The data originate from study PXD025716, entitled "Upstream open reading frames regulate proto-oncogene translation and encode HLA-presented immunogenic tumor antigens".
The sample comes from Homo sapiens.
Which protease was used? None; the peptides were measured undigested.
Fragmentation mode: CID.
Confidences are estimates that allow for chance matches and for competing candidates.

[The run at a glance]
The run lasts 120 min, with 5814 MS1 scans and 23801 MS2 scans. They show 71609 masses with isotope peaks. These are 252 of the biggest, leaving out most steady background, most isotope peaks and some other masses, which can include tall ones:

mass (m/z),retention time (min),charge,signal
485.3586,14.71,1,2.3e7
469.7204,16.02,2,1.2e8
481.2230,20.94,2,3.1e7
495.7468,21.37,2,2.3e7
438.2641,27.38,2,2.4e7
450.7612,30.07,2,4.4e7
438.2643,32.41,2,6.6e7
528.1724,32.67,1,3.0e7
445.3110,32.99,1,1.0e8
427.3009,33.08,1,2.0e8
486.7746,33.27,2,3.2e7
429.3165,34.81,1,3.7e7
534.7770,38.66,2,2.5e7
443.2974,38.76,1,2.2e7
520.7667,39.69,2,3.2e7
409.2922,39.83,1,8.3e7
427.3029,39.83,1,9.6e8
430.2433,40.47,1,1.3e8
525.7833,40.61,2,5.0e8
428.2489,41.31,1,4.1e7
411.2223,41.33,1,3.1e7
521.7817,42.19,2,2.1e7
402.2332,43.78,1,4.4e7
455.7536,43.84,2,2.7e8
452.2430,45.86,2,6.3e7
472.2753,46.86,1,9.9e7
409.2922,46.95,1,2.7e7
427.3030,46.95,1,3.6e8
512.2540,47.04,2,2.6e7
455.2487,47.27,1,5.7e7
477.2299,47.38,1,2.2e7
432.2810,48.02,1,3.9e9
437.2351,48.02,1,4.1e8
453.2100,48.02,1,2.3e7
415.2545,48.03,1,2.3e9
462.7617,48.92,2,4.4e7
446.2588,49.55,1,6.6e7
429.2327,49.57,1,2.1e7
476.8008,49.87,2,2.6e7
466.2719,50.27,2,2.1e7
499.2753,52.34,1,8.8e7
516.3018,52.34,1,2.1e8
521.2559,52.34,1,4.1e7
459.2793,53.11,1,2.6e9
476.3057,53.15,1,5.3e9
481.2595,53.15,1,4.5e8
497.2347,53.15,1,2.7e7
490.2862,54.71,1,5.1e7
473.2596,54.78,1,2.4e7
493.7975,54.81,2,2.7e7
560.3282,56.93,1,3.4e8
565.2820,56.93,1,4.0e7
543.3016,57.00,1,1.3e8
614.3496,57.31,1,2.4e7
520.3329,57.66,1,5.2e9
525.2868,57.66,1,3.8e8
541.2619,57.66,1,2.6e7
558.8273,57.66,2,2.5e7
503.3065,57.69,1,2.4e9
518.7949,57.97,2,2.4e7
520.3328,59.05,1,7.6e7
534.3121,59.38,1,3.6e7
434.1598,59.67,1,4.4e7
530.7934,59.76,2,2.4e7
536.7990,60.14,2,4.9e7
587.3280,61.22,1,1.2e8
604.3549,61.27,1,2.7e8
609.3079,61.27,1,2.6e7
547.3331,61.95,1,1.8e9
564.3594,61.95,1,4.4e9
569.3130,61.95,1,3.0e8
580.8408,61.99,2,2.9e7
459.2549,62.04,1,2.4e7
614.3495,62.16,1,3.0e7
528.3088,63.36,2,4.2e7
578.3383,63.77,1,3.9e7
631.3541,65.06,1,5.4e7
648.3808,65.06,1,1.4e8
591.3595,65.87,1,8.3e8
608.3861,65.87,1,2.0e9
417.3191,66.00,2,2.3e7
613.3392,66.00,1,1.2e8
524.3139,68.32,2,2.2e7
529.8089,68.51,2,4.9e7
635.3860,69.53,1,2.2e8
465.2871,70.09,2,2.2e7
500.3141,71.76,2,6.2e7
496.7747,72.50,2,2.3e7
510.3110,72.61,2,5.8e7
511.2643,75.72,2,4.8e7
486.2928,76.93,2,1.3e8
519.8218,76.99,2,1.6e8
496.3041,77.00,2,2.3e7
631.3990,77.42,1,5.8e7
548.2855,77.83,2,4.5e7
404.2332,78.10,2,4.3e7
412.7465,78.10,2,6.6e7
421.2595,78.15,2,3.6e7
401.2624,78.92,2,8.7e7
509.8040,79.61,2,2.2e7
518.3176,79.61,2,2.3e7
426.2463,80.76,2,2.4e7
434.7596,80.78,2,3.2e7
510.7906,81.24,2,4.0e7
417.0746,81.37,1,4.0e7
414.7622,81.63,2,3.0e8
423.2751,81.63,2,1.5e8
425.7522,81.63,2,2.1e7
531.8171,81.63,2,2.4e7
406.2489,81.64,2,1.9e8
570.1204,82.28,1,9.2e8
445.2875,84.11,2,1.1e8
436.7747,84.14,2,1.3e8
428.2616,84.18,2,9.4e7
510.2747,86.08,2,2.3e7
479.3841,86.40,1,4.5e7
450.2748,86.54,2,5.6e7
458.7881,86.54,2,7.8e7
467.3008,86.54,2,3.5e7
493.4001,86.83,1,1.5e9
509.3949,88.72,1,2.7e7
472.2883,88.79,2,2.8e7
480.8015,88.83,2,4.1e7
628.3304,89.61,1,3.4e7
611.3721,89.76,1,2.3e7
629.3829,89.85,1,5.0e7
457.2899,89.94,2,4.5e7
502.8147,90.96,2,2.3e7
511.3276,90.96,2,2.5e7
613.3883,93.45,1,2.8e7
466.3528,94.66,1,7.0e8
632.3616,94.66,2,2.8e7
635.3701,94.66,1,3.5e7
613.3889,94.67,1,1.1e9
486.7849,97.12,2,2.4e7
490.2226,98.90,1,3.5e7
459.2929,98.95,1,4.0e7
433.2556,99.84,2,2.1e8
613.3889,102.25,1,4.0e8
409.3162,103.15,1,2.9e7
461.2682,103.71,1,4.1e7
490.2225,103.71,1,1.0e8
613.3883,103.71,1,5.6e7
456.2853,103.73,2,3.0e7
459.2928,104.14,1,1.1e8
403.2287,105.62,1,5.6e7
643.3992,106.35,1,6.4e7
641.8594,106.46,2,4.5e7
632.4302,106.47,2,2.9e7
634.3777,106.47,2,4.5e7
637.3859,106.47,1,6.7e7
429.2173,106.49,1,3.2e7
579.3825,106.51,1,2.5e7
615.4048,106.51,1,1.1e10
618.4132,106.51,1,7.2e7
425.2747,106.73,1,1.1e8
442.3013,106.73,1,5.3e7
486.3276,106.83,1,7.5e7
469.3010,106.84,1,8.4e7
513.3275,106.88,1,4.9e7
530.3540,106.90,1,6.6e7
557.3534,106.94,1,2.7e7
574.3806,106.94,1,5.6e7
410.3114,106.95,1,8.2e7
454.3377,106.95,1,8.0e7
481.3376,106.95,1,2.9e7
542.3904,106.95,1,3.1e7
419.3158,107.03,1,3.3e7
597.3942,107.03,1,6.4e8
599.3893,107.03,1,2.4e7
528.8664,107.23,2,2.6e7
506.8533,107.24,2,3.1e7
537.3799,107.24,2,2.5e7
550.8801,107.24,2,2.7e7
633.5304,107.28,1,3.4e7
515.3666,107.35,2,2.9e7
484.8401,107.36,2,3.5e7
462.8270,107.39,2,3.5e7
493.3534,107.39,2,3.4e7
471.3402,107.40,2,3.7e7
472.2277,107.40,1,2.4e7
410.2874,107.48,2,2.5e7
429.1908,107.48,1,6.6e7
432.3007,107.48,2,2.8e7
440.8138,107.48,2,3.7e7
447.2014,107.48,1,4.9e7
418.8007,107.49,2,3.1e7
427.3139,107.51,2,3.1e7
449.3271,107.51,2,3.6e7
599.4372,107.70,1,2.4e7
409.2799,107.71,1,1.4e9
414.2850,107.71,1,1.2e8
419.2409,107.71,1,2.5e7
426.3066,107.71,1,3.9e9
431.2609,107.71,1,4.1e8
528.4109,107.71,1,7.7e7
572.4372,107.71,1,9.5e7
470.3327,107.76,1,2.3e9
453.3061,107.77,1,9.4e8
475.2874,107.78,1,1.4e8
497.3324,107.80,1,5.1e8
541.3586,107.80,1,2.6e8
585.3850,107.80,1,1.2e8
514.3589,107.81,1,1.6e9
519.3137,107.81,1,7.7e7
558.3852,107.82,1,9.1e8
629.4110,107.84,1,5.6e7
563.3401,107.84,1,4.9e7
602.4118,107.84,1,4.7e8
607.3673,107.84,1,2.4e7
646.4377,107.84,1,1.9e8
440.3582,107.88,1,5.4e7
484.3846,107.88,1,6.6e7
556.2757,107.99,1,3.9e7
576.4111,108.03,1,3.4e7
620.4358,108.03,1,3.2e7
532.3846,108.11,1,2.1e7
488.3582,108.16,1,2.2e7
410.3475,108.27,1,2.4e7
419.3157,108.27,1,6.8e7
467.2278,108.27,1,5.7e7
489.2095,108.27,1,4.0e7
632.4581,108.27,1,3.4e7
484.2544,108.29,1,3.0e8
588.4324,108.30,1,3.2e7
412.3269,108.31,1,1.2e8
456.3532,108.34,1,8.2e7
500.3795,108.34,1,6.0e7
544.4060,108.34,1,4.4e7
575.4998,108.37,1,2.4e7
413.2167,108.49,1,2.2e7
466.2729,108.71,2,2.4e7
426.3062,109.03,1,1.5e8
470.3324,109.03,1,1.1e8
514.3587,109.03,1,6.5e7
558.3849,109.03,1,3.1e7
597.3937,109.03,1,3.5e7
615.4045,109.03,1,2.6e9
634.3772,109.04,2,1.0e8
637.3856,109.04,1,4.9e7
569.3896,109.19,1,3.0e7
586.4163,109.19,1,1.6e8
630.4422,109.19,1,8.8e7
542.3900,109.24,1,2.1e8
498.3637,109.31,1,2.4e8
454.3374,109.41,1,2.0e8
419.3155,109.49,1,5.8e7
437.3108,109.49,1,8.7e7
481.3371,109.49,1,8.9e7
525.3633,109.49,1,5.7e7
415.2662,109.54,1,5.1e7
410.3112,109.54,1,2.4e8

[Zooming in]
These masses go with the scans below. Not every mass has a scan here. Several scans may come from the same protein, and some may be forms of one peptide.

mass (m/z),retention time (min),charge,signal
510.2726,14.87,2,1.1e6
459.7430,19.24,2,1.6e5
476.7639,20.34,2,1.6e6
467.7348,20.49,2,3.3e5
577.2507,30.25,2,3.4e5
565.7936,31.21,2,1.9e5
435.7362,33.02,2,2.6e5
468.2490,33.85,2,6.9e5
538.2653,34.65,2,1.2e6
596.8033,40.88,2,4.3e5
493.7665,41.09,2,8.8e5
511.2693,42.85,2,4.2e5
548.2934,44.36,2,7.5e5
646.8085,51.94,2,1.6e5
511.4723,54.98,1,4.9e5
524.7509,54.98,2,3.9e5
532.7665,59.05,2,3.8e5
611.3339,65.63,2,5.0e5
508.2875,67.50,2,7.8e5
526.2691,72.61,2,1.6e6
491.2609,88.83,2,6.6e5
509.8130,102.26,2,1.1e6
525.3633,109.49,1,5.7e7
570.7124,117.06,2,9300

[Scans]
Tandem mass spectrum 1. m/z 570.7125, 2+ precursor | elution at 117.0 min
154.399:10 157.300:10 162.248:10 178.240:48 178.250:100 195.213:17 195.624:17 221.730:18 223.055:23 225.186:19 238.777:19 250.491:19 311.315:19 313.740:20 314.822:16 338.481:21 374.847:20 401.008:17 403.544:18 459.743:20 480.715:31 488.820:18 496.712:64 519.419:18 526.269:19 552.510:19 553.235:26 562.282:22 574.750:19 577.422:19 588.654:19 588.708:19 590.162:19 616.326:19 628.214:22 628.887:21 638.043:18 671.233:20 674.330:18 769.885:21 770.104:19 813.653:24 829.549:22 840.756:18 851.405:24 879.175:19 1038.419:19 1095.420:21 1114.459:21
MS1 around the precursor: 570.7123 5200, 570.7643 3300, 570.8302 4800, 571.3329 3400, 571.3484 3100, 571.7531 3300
Match: unknown

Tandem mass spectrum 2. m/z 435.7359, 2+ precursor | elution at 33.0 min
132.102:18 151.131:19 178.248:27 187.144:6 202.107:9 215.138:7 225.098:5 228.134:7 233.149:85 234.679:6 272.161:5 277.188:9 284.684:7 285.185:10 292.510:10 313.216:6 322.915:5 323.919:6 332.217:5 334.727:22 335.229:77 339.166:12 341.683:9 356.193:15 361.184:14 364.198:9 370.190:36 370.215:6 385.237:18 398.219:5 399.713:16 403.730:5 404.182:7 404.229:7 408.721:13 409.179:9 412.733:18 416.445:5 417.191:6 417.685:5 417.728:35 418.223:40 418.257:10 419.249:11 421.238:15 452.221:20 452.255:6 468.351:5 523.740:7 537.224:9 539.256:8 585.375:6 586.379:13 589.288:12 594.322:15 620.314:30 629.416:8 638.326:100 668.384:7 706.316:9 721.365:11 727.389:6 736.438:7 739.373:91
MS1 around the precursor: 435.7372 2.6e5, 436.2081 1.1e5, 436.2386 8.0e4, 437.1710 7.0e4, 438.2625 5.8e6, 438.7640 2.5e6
Match: SHQVSVTL
Probability: 0.95
Next best: none found
Peaks accounted for: 638.326 -> b6; 739.373 -> b7; 233.149 -> y2; 370.190 -> b7²⁺; 620.314 -> b6-H2O; 452.221 -> b4; 132.102 -> y1; 361.184 -> b7-H2O²⁺; 721.365 -> b7-H2O; 419.249 -> y4; 539.256 -> b5; 215.138 -> y2-H2O; 228.134 -> QV internal; 332.217 -> y3; 225.098 -> b2

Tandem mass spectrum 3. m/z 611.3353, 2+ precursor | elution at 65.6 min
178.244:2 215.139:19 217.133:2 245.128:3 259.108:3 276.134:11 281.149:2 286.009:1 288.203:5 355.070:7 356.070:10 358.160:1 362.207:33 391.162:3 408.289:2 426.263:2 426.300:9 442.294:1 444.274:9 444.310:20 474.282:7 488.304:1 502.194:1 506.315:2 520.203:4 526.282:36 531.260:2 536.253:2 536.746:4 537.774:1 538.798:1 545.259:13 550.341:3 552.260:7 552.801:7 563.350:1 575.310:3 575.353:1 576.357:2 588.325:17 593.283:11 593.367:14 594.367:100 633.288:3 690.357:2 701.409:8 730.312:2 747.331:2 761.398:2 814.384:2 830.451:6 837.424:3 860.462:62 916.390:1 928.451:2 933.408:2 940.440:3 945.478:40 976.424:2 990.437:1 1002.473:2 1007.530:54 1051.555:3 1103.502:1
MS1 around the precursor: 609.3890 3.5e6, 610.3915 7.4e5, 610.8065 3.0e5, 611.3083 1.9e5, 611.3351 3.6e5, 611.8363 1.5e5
Match: GLPENHIVFPV
Probability: 0.99
Next best: none found
Peaks accounted for: 860.462 -> b8; 1007.530 -> b9; 526.282 -> y9²⁺; 362.207 -> y3; 215.139 -> y2; 1051.555 -> y9; 690.357 -> PENHIV internal; 761.398 -> b7
Probable second peptide in the scan: FQDEINWRL, 2+, precursor 610.81. Ions: 276.134 -> b2; 288.203 -> y2; 391.162 -> b3; 474.282 -> y3; 520.203 -> b4; 588.325 -> y4; 633.288 -> b5; 701.409 -> y5; 747.331 -> b6; 830.451 -> y6; 933.408 -> b7; 945.478 -> y7

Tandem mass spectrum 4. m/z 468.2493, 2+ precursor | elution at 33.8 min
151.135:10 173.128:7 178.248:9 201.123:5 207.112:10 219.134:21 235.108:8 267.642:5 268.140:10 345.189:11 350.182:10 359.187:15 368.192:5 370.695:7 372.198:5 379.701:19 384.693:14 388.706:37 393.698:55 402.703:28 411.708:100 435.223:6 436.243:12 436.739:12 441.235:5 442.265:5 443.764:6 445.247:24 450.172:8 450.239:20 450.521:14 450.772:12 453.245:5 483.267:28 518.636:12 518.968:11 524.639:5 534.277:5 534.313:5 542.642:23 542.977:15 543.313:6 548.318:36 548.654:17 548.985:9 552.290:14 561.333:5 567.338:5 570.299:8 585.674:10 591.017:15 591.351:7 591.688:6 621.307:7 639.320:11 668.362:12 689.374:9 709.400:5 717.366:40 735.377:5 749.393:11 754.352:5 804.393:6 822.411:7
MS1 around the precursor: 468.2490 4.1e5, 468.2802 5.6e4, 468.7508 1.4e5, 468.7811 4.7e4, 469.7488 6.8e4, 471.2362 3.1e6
Match: [Gln->pyro-Glu]-QRSKSFSL
Probability: 0.98
Next best: none found
Peaks accounted for: 393.698 -> b7-H2O²⁺; 717.366 -> b6; 483.267 -> b4; 402.703 -> b7²⁺; 219.134 -> y2; 359.187 -> b6²⁺; 552.290 -> b5-H2O; 668.362 -> y6; 268.140 -> b2; 350.182 -> b6-H2O²⁺; 689.374 -> a6; 570.299 -> b5; 804.393 -> b7; 435.223 -> y4-H2O; 201.123 -> y2-H2O

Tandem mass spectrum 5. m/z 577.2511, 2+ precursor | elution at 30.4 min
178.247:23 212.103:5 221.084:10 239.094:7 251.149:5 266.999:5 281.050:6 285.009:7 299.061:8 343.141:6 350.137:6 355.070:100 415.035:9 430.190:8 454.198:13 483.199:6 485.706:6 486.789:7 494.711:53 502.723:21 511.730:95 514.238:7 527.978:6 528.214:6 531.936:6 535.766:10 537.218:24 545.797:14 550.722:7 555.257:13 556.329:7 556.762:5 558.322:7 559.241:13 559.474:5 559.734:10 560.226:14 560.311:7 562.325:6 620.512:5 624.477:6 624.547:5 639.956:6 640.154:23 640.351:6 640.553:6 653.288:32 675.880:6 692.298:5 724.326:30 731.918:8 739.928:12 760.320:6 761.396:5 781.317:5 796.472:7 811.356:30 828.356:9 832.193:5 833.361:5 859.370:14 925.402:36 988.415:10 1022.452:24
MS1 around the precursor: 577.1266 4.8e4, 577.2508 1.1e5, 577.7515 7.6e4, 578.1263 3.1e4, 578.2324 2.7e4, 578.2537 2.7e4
Match: MPNSASRDEF
Probability: 0.99
Next best: none found
Peaks accounted for: 511.730 -> y9²⁺; 494.711 -> b9²⁺; 925.402 -> y8; 653.288 -> y5; 811.356 -> y7; 724.326 -> y6; 1022.452 -> y9; 502.723 -> y9-H2O²⁺; 859.370 -> b8; 454.198 -> y8-H2O²⁺; 988.415 -> b9; 430.190 -> b8²⁺; 343.141 -> b3; 483.199 -> b5-H2O; 485.706 -> b9-H2O²⁺; 212.103 -> PN internal

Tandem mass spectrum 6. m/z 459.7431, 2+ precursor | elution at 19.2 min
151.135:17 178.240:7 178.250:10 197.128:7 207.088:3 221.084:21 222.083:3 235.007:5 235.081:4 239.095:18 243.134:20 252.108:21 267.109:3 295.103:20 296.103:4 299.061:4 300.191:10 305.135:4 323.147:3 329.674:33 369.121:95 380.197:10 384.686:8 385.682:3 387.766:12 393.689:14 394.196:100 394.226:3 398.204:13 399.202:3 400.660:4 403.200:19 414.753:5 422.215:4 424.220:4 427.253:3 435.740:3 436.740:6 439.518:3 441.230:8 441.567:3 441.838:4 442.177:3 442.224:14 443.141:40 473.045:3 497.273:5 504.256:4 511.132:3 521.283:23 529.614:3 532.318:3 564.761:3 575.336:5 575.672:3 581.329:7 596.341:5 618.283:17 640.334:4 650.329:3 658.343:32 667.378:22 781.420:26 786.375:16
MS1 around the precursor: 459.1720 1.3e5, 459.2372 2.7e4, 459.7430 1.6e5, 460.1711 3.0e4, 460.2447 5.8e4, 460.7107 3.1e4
Match: HNAVVHEL
Probability: 0.99
Next best: none found
Peaks accounted for: 394.196 -> b7²⁺; 329.674 -> b6²⁺; 658.343 -> b6; 781.420 -> y7; 521.283 -> b5; 667.378 -> y6; 252.108 -> b2; 243.134 -> y2-H2O; 398.204 -> y3; 380.197 -> y3-H2O; 497.273 -> y4; 596.341 -> y5; 504.256 -> b5-NH3; 640.334 -> b6-H2O; 305.135 -> b3-H2O; 235.081 -> b2-NH3; 422.215 -> b4; 267.109 -> HE internal; 323.147 -> b3; 385.682 -> b7-NH3²⁺

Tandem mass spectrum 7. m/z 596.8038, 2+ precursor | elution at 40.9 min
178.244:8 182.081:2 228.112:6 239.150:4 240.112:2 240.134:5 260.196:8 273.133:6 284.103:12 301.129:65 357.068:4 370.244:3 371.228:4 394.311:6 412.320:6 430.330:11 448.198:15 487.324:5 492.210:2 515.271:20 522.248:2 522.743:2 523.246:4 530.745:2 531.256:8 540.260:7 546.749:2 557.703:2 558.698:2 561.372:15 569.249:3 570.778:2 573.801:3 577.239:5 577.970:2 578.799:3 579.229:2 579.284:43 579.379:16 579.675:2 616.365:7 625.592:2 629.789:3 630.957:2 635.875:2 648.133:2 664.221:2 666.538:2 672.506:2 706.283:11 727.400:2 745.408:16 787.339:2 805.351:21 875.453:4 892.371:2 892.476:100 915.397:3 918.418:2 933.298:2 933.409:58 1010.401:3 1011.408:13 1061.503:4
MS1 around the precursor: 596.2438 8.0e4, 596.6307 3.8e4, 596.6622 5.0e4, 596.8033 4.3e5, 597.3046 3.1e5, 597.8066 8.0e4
Match: YHFEEVQKL
Probability: 0.99
Next best: none found
Peaks accounted for: 892.476 -> y7; 301.129 -> b2; 933.409 -> b7; 805.351 -> b6; 515.271 -> y8²⁺; 745.408 -> y6; 448.198 -> b3; 706.283 -> b5; 531.256 -> b8²⁺; 260.196 -> y2; 616.365 -> y5; 273.133 -> a2; 487.324 -> y4; 577.239 -> b4; 1061.503 -> b8; 371.228 -> y3-NH3; 875.453 -> y7-NH3; 370.244 -> y3-H2O; 915.397 -> b7-H2O; 522.743 -> b8-NH3²⁺; 727.400 -> y6-H2O; 522.248 -> b8-H2O²⁺; 787.339 -> b6-H2O

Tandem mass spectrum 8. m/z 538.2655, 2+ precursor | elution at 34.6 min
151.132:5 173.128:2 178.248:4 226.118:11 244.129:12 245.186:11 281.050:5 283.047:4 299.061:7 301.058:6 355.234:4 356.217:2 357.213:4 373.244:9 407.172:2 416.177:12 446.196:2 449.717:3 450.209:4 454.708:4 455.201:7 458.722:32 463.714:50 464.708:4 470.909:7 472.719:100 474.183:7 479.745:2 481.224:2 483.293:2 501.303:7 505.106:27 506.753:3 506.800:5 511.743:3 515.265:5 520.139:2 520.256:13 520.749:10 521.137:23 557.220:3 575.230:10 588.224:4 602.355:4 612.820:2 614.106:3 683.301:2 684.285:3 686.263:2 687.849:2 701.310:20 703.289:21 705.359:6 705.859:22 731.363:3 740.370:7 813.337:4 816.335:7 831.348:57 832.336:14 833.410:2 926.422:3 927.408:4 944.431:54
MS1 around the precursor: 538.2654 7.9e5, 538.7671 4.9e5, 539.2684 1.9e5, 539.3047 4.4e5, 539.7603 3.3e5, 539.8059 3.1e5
Match: DKDDTQQIL
Probability: 0.99
Next best: none found
Peaks accounted for: 472.719 -> b8²⁺; 831.348 -> b7; 944.431 -> b8; 463.714 -> b8-H2O²⁺; 703.289 -> b6; 244.129 -> b2; 416.177 -> b7²⁺; 226.118 -> b2-H2O; 245.186 -> y2; 575.230 -> b5; 373.244 -> y3; 501.303 -> y4; 474.183 -> b4; 355.234 -> y3-H2O; 602.355 -> y5; 813.337 -> b7-H2O; 927.408 -> b8-NH3; 926.422 -> b8-H2O; 557.220 -> b5-H2O; 356.217 -> y3-NH3; 686.263 -> b6-NH3; 483.293 -> y4-H2O; 407.172 -> b7-H2O²⁺

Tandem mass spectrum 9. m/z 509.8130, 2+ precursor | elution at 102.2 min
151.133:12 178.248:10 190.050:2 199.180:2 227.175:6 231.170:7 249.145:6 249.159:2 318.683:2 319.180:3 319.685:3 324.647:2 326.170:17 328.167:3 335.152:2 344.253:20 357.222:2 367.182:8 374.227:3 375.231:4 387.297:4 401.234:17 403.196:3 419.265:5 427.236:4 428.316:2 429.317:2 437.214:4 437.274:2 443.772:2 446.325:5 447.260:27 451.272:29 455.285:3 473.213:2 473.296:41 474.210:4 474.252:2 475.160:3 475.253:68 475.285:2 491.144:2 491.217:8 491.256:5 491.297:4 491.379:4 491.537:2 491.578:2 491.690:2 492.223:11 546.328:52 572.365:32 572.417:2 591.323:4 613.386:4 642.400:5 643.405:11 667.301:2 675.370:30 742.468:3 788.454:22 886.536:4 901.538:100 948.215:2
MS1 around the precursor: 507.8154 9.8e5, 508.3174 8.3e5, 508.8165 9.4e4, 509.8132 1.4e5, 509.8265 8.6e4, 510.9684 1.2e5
Match: YLGIVELLV
Probability: 0.99
Next best: none found
Peaks accounted for: 901.538 -> b8; 546.328 -> b5; 473.296 -> y4; 572.365 -> y5; 675.370 -> b6; 447.260 -> b4; 788.454 -> b7; 344.253 -> y3; 231.170 -> y2; 227.175 -> LL internal; 419.265 -> a4; 742.468 -> y7; 455.285 -> y4-H2O; 249.159 -> a2; 199.180 -> LL-CO internal

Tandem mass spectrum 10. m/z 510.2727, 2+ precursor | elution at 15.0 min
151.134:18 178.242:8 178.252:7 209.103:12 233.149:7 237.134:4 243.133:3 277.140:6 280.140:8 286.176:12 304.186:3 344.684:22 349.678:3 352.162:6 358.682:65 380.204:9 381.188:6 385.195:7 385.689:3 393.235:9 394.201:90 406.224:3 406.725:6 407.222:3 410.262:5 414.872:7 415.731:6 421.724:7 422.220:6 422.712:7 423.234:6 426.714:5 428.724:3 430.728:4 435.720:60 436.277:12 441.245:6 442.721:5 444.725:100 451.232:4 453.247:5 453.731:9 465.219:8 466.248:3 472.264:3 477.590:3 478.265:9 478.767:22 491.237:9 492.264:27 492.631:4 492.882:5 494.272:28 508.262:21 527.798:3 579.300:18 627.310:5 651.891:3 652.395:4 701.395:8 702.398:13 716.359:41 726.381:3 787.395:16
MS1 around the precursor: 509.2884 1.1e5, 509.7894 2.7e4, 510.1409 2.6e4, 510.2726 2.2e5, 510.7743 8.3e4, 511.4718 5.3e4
Match: RHVDAHATL
Probability: 0.99
Next best: none found
Peaks accounted for: 444.725 -> b8²⁺; 394.201 -> b7²⁺; 358.682 -> b6²⁺; 435.720 -> b8-H2O²⁺; 716.359 -> b6; 494.272 -> y5-H2O; 508.262 -> b4; 579.300 -> b5; 787.395 -> b7; 286.176 -> y3-H2O; 209.103 -> AH internal; 393.235 -> b3; 491.237 -> b4-NH3; 280.140 -> AHA internal; 385.195 -> b7-H2O²⁺; 233.149 -> y2; 277.140 -> b2-NH3; 423.234 -> y4-H2O; 352.162 -> HVD internal; 381.188 -> AHAT internal; 441.245 -> y4; 627.310 -> y6; 237.134 -> HV internal; 304.186 -> y3; 385.689 -> b7-NH3²⁺; 349.678 -> b6-H2O²⁺; 726.381 -> y7

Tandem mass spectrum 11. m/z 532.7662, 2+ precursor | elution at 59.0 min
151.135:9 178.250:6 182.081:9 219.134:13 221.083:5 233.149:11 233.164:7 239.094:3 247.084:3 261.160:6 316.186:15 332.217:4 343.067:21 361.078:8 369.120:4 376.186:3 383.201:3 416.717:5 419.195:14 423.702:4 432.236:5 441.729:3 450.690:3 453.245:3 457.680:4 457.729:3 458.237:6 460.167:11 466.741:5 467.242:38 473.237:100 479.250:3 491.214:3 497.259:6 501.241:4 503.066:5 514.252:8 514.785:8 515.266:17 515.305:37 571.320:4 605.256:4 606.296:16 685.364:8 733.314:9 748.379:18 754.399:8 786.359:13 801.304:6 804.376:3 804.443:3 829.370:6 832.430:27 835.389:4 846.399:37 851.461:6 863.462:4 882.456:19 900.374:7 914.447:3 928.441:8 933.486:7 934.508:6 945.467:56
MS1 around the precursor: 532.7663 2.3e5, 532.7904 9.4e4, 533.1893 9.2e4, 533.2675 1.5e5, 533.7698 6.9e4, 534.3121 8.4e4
Match: FLDDNQIVT
Probability: 0.99
Next best: none found
Peaks accounted for: 945.467 -> b8; 846.399 -> b7; 786.359 -> y7-H2O; 219.134 -> y2; 733.314 -> b6; 928.441 -> b8-NH3; 233.164 -> a2; 261.160 -> b2; 829.370 -> b7-NH3; 605.256 -> b5; 332.217 -> y3; 804.376 -> y7; 376.186 -> b3; 491.214 -> b4

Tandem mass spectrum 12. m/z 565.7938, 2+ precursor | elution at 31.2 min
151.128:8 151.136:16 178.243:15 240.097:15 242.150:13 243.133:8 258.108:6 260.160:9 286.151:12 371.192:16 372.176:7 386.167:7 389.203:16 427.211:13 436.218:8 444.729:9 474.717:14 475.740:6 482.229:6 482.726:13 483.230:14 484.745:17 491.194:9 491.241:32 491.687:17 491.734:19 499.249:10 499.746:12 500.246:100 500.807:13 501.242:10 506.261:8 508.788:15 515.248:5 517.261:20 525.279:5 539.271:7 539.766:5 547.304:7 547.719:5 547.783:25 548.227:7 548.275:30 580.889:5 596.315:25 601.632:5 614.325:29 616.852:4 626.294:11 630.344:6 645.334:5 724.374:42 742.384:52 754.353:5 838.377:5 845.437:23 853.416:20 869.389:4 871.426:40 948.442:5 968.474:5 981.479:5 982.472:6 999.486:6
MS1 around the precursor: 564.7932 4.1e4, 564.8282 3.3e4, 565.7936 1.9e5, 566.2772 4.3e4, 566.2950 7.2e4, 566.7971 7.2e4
Match: ERSQLQEQL
Probability: 0.99
Next best: none found
Peaks accounted for: 500.246 -> b8²⁺; 742.384 -> b6; 724.374 -> b6-H2O; 871.426 -> b7; 491.241 -> b8-H2O²⁺; 614.325 -> b5; 596.315 -> b5-H2O; 845.437 -> y7; 517.261 -> y4; 853.416 -> b7-H2O; 491.734 -> b8-NH3²⁺; 371.192 -> y3-H2O; 389.203 -> y3; 240.097 -> QE-H2O internal; 483.230 -> b4-H2O; 242.150 -> y2-H2O; 427.211 -> b7-H2O²⁺; 286.151 -> b2; 501.242 -> b4; 499.249 -> y4-H2O; 260.160 -> y2; 436.218 -> b7²⁺; 243.133 -> y2-NH3; 372.176 -> y3-NH3; 386.167 -> QEQ internal; 630.344 -> y5; 999.486 -> b8; 258.108 -> QE internal; 981.479 -> b8-H2O

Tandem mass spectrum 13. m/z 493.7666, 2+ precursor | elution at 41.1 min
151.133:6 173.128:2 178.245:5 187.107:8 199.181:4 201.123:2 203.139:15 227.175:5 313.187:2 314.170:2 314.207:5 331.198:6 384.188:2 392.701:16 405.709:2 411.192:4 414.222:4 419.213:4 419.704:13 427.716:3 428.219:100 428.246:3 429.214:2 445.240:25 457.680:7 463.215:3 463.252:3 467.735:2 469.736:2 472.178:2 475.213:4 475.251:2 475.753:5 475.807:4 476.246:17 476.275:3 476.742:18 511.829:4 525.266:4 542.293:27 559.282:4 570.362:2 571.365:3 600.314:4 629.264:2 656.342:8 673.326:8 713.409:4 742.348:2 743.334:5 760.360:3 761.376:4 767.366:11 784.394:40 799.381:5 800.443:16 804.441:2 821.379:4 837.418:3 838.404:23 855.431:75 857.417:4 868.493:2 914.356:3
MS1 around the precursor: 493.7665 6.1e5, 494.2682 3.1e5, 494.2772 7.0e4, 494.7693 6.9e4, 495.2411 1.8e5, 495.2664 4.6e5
Match: LLSNNNQAL
Probability: 0.99
Next best: none found
Peaks accounted for: 855.431 -> b8; 784.394 -> b7; 542.293 -> b5; 445.240 -> y4; 838.404 -> b8-NH3; 203.139 -> y2; 767.366 -> b7-NH3; 656.342 -> b6; 673.326 -> y6; 331.198 -> y3; 743.334 -> y7-NH3; 227.175 -> b2; 314.207 -> b3; 559.282 -> y5; 525.266 -> b5-NH3; 199.181 -> a2; 837.418 -> b8-H2O; 428.246 -> b4; 760.360 -> y7; 313.187 -> y3-H2O; 742.348 -> y7-H2O; 314.170 -> y3-NH3; 173.128 -> LS-CO internal; 201.123 -> LS internal

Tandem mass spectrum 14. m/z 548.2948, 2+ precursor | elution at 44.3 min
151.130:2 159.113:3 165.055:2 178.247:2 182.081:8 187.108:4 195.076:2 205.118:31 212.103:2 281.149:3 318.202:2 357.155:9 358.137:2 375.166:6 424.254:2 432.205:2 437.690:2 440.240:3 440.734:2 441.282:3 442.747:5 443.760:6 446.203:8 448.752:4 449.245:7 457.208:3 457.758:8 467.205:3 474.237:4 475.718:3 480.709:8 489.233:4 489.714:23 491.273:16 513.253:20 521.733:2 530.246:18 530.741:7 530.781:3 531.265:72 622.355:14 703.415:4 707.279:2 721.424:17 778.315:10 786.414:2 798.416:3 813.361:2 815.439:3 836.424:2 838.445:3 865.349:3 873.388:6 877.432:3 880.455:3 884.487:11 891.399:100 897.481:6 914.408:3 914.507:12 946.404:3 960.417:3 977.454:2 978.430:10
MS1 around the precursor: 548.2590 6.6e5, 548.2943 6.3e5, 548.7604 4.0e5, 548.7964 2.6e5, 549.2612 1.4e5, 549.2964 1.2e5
Match: NPYVKVNVY
Probability: 0.99
Next best: none found
Peaks accounted for: 721.424 -> y6; 491.273 -> y8²⁺; 622.355 -> y5; 914.507 -> b8; 884.487 -> y7; 357.155 -> b3-H2O; 457.758 -> b8²⁺; 182.081 -> y1; 449.245 -> b8-NH3²⁺; 375.166 -> b3; 897.481 -> b8-NH3; 442.747 -> y7²⁺; 474.237 -> b4; 448.752 -> b8-H2O²⁺; 798.416 -> b7-NH3; 815.439 -> b7; 441.282 -> VKVN internal; 281.149 -> y2; 457.208 -> b4-NH3; 212.103 -> b2; 195.076 -> b2-NH3; 358.137 -> b3-NH3
Probable second peptide in the scan: EHYYNAISV, 2+, precursor 548.26. Ions: 205.118 -> y2; 318.202 -> y3; 707.279 -> b5; 778.315 -> b6; 891.399 -> b7; 978.430 -> b8

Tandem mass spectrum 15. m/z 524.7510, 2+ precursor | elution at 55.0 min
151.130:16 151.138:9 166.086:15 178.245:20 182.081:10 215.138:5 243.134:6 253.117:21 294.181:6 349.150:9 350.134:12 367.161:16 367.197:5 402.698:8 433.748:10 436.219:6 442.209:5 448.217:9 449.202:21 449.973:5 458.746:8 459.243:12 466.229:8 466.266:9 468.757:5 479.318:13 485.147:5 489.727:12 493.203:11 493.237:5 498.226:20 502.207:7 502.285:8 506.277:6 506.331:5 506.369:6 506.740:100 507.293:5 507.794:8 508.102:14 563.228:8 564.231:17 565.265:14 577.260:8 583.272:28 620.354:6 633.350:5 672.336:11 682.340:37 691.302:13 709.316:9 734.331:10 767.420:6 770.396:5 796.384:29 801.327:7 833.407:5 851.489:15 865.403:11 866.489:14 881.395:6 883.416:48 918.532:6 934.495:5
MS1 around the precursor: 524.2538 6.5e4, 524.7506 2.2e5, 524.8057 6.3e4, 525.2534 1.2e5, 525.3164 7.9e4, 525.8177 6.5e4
Match: EPLNEVNSF
Probability: 0.99
Next best: none found
Peaks accounted for: 883.416 -> b8; 682.340 -> b6; 796.384 -> b7; 583.272 -> b5; 449.202 -> y4-NH3; 253.117 -> y2; 367.161 -> y3; 166.086 -> y1; 565.265 -> b5-H2O; 691.302 -> y6-H2O; 350.134 -> y3-NH3; 865.403 -> b8-H2O; 448.217 -> y4-H2O; 349.150 -> y3-H2O; 709.316 -> y6; 577.260 -> y5-H2O; 466.229 -> y4; 436.219 -> b4-H2O

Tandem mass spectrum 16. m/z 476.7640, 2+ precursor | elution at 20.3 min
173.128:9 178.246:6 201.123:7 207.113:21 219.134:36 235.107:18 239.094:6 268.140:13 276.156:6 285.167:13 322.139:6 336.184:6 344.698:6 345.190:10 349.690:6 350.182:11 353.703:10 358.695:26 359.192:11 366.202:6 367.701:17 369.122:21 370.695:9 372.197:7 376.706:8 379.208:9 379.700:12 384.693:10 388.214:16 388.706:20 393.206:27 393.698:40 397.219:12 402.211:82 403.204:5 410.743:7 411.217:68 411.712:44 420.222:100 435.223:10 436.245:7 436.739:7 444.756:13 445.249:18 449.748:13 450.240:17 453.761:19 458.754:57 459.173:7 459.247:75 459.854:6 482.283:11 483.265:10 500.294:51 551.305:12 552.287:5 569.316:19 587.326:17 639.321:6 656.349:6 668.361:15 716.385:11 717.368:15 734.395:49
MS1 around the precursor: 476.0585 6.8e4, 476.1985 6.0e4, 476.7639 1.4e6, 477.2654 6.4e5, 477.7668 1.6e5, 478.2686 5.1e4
Relative to scan 4, the neutral mass is about 17.03 Da heavier. Recurring here: scan 4's y2 and y6. Shifted by that mass, divided by the ion's charge: scan 4's b2 to 285.167, b4 to 500.294, b5 to 587.326, b6 to 734.395, b6²⁺ to 367.701.
Match: QRSKSFSL
Probability: 0.99
Next best: none found
Peaks accounted for: 402.211 -> b7-H2O²⁺; 411.217 -> b7²⁺; 500.294 -> b4; 734.395 -> b6; 219.134 -> y2; 358.695 -> b6-H2O²⁺; 207.113 -> SF-CO internal; 569.316 -> b5-H2O; 235.107 -> SF internal; 367.701 -> b6²⁺; 587.326 -> b5; 668.361 -> y6; 717.368 -> b6-NH3; 285.167 -> b2; 268.140 -> b2-NH3; 716.385 -> b6-H2O; 482.283 -> b4-H2O; 483.265 -> b4-NH3; 435.223 -> y4-H2O; 201.123 -> y2-H2O; 372.197 -> b3; 366.202 -> y3; 322.139 -> SFS internal

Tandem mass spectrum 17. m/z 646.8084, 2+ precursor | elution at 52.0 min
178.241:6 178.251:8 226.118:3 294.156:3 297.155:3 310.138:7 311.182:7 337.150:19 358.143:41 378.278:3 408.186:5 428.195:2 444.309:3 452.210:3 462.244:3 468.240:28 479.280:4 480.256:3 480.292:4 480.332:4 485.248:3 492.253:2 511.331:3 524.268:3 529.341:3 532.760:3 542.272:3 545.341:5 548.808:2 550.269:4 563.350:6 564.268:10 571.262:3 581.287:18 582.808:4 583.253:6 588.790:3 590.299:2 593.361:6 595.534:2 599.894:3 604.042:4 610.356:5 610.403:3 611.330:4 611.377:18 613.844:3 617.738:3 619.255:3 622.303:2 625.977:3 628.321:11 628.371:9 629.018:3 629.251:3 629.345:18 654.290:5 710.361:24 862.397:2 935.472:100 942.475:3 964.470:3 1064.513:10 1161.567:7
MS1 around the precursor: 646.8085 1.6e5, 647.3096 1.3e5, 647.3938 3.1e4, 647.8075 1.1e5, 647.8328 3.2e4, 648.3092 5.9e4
Match: MPEPQAPGRYF
Probability: 0.99
Next best: none found
Peaks accounted for: 935.472 -> y8; 358.143 -> b3; 468.240 -> y8²⁺; 710.361 -> y6; 581.287 -> y10²⁺; 564.268 -> b10²⁺; 1064.513 -> y9; 1161.567 -> y10; 311.182 -> PGR internal; 583.253 -> b5; 654.290 -> b6; 532.760 -> y9²⁺; 297.155 -> PQA internal; 485.248 -> y3; 964.470 -> b9; 226.118 -> PQ internal; 542.272 -> y4; 452.210 -> PEPQ internal; 622.303 -> y5-NH3

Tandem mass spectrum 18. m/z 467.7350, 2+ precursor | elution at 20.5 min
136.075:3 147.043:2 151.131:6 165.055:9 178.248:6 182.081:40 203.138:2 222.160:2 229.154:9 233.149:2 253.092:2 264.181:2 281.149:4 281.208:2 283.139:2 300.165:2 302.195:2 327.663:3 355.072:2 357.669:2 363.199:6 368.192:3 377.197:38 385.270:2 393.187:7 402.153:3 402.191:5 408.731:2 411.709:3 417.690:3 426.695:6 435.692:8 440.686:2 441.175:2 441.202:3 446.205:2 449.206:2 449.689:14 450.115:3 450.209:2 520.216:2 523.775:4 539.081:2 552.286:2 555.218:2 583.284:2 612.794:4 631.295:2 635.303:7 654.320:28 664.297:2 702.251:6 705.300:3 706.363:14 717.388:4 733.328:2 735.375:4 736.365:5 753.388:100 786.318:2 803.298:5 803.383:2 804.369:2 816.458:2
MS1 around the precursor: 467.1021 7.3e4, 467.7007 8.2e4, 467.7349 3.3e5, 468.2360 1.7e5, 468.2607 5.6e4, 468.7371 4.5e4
Match: NGKPADAVY
Probability: 0.99
Next best: none found
Peaks accounted for: 753.388 -> b8; 182.081 -> y1; 377.197 -> b8²⁺; 654.320 -> b7; 635.303 -> y6; 736.365 -> b8-NH3; 281.149 -> y2; 735.375 -> b8-H2O; 327.663 -> b7²⁺; 368.192 -> b8-H2O²⁺; 136.075 -> immonium Y; 583.284 -> b6; 283.139 -> b3-NH3; 300.165 -> b3; 449.206 -> y4-H2O

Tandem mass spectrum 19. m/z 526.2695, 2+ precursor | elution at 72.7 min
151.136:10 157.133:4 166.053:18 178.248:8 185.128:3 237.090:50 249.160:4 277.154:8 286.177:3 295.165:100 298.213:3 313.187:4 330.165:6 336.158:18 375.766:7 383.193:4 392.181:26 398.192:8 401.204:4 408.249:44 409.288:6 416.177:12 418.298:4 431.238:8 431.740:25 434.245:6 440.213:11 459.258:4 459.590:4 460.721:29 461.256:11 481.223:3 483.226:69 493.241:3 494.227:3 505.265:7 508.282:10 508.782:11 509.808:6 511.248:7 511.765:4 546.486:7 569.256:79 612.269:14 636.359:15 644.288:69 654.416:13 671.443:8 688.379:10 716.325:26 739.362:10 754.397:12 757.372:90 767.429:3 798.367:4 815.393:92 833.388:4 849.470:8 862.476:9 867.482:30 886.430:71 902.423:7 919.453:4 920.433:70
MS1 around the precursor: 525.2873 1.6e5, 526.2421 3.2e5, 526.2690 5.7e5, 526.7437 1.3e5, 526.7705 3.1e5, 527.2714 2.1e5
Match: AQSELDIYL
Probability: 0.99
Next best: none found
Peaks accounted for: 295.165 -> y2; 757.372 -> b7; 920.433 -> b8; 644.288 -> b6; 408.249 -> y3; 392.181 -> DIY internal; 636.359 -> y5; 416.177 -> b4; 739.362 -> b7-H2O; 277.154 -> y2-H2O; 505.265 -> y4-H2O; 511.248 -> b5-H2O; 902.423 -> b8-H2O; 330.165 -> SEL internal
Probable second peptide in the scan: DPNLEFVAM[Oxidation], 2+, precursor 526.24. Ions: 166.053 -> y1; 237.090 -> y2; 336.158 -> y3; 440.213 -> b4; 483.226 -> y4; 569.256 -> b5; 612.269 -> y5; 716.325 -> b6; 815.393 -> b7; 886.430 -> b8

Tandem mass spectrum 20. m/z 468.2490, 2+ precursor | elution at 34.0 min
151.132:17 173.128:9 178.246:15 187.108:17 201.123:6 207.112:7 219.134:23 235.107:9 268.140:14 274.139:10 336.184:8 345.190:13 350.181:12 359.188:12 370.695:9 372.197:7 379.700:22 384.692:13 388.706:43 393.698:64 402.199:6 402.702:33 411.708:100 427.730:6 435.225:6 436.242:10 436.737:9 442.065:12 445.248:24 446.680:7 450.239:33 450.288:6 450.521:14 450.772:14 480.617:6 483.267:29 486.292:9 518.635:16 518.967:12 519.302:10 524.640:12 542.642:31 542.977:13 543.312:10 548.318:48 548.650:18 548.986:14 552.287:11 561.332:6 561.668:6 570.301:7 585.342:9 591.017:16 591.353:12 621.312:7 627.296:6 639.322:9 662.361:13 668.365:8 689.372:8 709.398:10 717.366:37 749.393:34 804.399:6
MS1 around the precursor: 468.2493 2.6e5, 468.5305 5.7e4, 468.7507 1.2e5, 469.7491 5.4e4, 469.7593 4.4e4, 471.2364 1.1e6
Same precursor as scan 4 and at about the same time. Recurring here: scan 4's b4, b5, b6, b6²⁺, b7, b7²⁺, y2 and y6.
Match: [Gln->pyro-Glu]-QRSKSFSL
Probability: 0.95
Next best: none found
Peaks accounted for: 393.698 -> b7-H2O²⁺; 717.366 -> b6; 402.702 -> b7²⁺; 483.267 -> b4; 219.134 -> y2; 268.140 -> b2; 359.188 -> b6²⁺; 350.181 -> b6-H2O²⁺; 552.287 -> b5-H2O; 689.372 -> a6; 668.365 -> y6; 570.301 -> b5; 804.399 -> b7; 435.225 -> y4-H2O; 201.123 -> y2-H2O

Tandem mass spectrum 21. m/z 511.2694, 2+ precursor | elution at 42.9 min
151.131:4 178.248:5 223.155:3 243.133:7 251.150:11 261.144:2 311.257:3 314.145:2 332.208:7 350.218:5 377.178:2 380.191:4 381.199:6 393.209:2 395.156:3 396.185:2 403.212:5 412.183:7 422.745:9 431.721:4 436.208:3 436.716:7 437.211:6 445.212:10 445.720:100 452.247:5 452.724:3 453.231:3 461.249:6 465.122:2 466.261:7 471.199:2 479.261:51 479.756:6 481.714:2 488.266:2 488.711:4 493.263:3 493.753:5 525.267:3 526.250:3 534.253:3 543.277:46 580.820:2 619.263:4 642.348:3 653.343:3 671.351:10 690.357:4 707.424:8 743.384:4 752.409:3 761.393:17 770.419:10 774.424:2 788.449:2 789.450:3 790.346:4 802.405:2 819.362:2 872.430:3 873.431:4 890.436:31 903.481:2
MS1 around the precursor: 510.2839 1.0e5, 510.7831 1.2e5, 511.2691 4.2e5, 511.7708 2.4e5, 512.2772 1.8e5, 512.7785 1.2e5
Match: EHIVPNAEL
Probability: 0.99
Next best: none found
Peaks accounted for: 445.720 -> b8²⁺; 479.261 -> b4; 543.277 -> y5; 890.436 -> b8; 761.393 -> b7; 251.150 -> HI internal; 436.716 -> b8-H2O²⁺; 243.133 -> y2-H2O; 412.183 -> PNAE internal; 381.199 -> b7²⁺; 437.211 -> b8-NH3²⁺; 461.249 -> b4-H2O; 350.218 -> HIV internal; 380.191 -> b3; 743.384 -> b7-H2O; 690.357 -> b6; 872.430 -> b8-H2O; 642.348 -> y6; 526.250 -> y5-NH3; 223.155 -> HI-CO internal; 525.267 -> y5-H2O; 261.144 -> y2

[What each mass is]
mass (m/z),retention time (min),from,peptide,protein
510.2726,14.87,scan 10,RHVDAHATL,G3BP1 (or a close relative)
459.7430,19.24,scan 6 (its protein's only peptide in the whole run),HNAVVHEL,NFKBIZ (rests on one peptide)
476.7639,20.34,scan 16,QRSKSFSL,LIMD2
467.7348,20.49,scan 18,NGKPADAVY,G3BP1
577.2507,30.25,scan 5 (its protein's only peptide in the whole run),MPNSASRDEF,DOCK11 (rests on one peptide)
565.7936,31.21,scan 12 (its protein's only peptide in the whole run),ERSQLQEQL,CROCC (rests on one peptide)
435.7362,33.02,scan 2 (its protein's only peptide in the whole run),SHQVSVTL,TRIM38 (rests on one peptide)
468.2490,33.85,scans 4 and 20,[Gln->pyro-Glu]-QRSKSFSL,LIMD2
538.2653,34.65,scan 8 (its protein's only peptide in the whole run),DKDDTQQIL,NMI (rests on one peptide)
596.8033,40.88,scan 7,YHFEEVQKL,CPNE2
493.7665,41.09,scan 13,LLSNNNQAL,G3BP1
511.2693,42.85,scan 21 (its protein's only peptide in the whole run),EHIVPNAEL,DUSP1 (rests on one peptide)
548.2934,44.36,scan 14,NPYVKVNVY,SYT11
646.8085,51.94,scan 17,MPEPQAPGRYF,IGHM (or a close relative)
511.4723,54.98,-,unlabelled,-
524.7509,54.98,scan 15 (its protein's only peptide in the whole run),EPLNEVNSF,VRK2 (rests on one peptide)
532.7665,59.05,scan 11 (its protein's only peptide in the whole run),FLDDNQIVT,GNB1 (rests on one peptide)
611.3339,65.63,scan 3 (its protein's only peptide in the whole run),GLPENHIVFPV,LCN2 (rests on one peptide)
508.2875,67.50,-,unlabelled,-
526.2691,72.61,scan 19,AQSELDIYL,SMC4
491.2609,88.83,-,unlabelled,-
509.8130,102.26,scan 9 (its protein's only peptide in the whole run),YLGIVELLV,NFKBIA (rests on one peptide)
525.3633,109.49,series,"likely a PEG-type polymer or detergent, in a series 44.026 Da apart in neutral mass",-
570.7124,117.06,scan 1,unlabelled,-

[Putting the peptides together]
- Scans 10, 13 and 18: 3 peptides of Ras GTPase-activating protein-binding protein 1 (G3BP1, Q13283). These scans cover residues 48-56, 78-86 and 97-105 of its 466 residues. 1 of the peptides could also come from a close relative.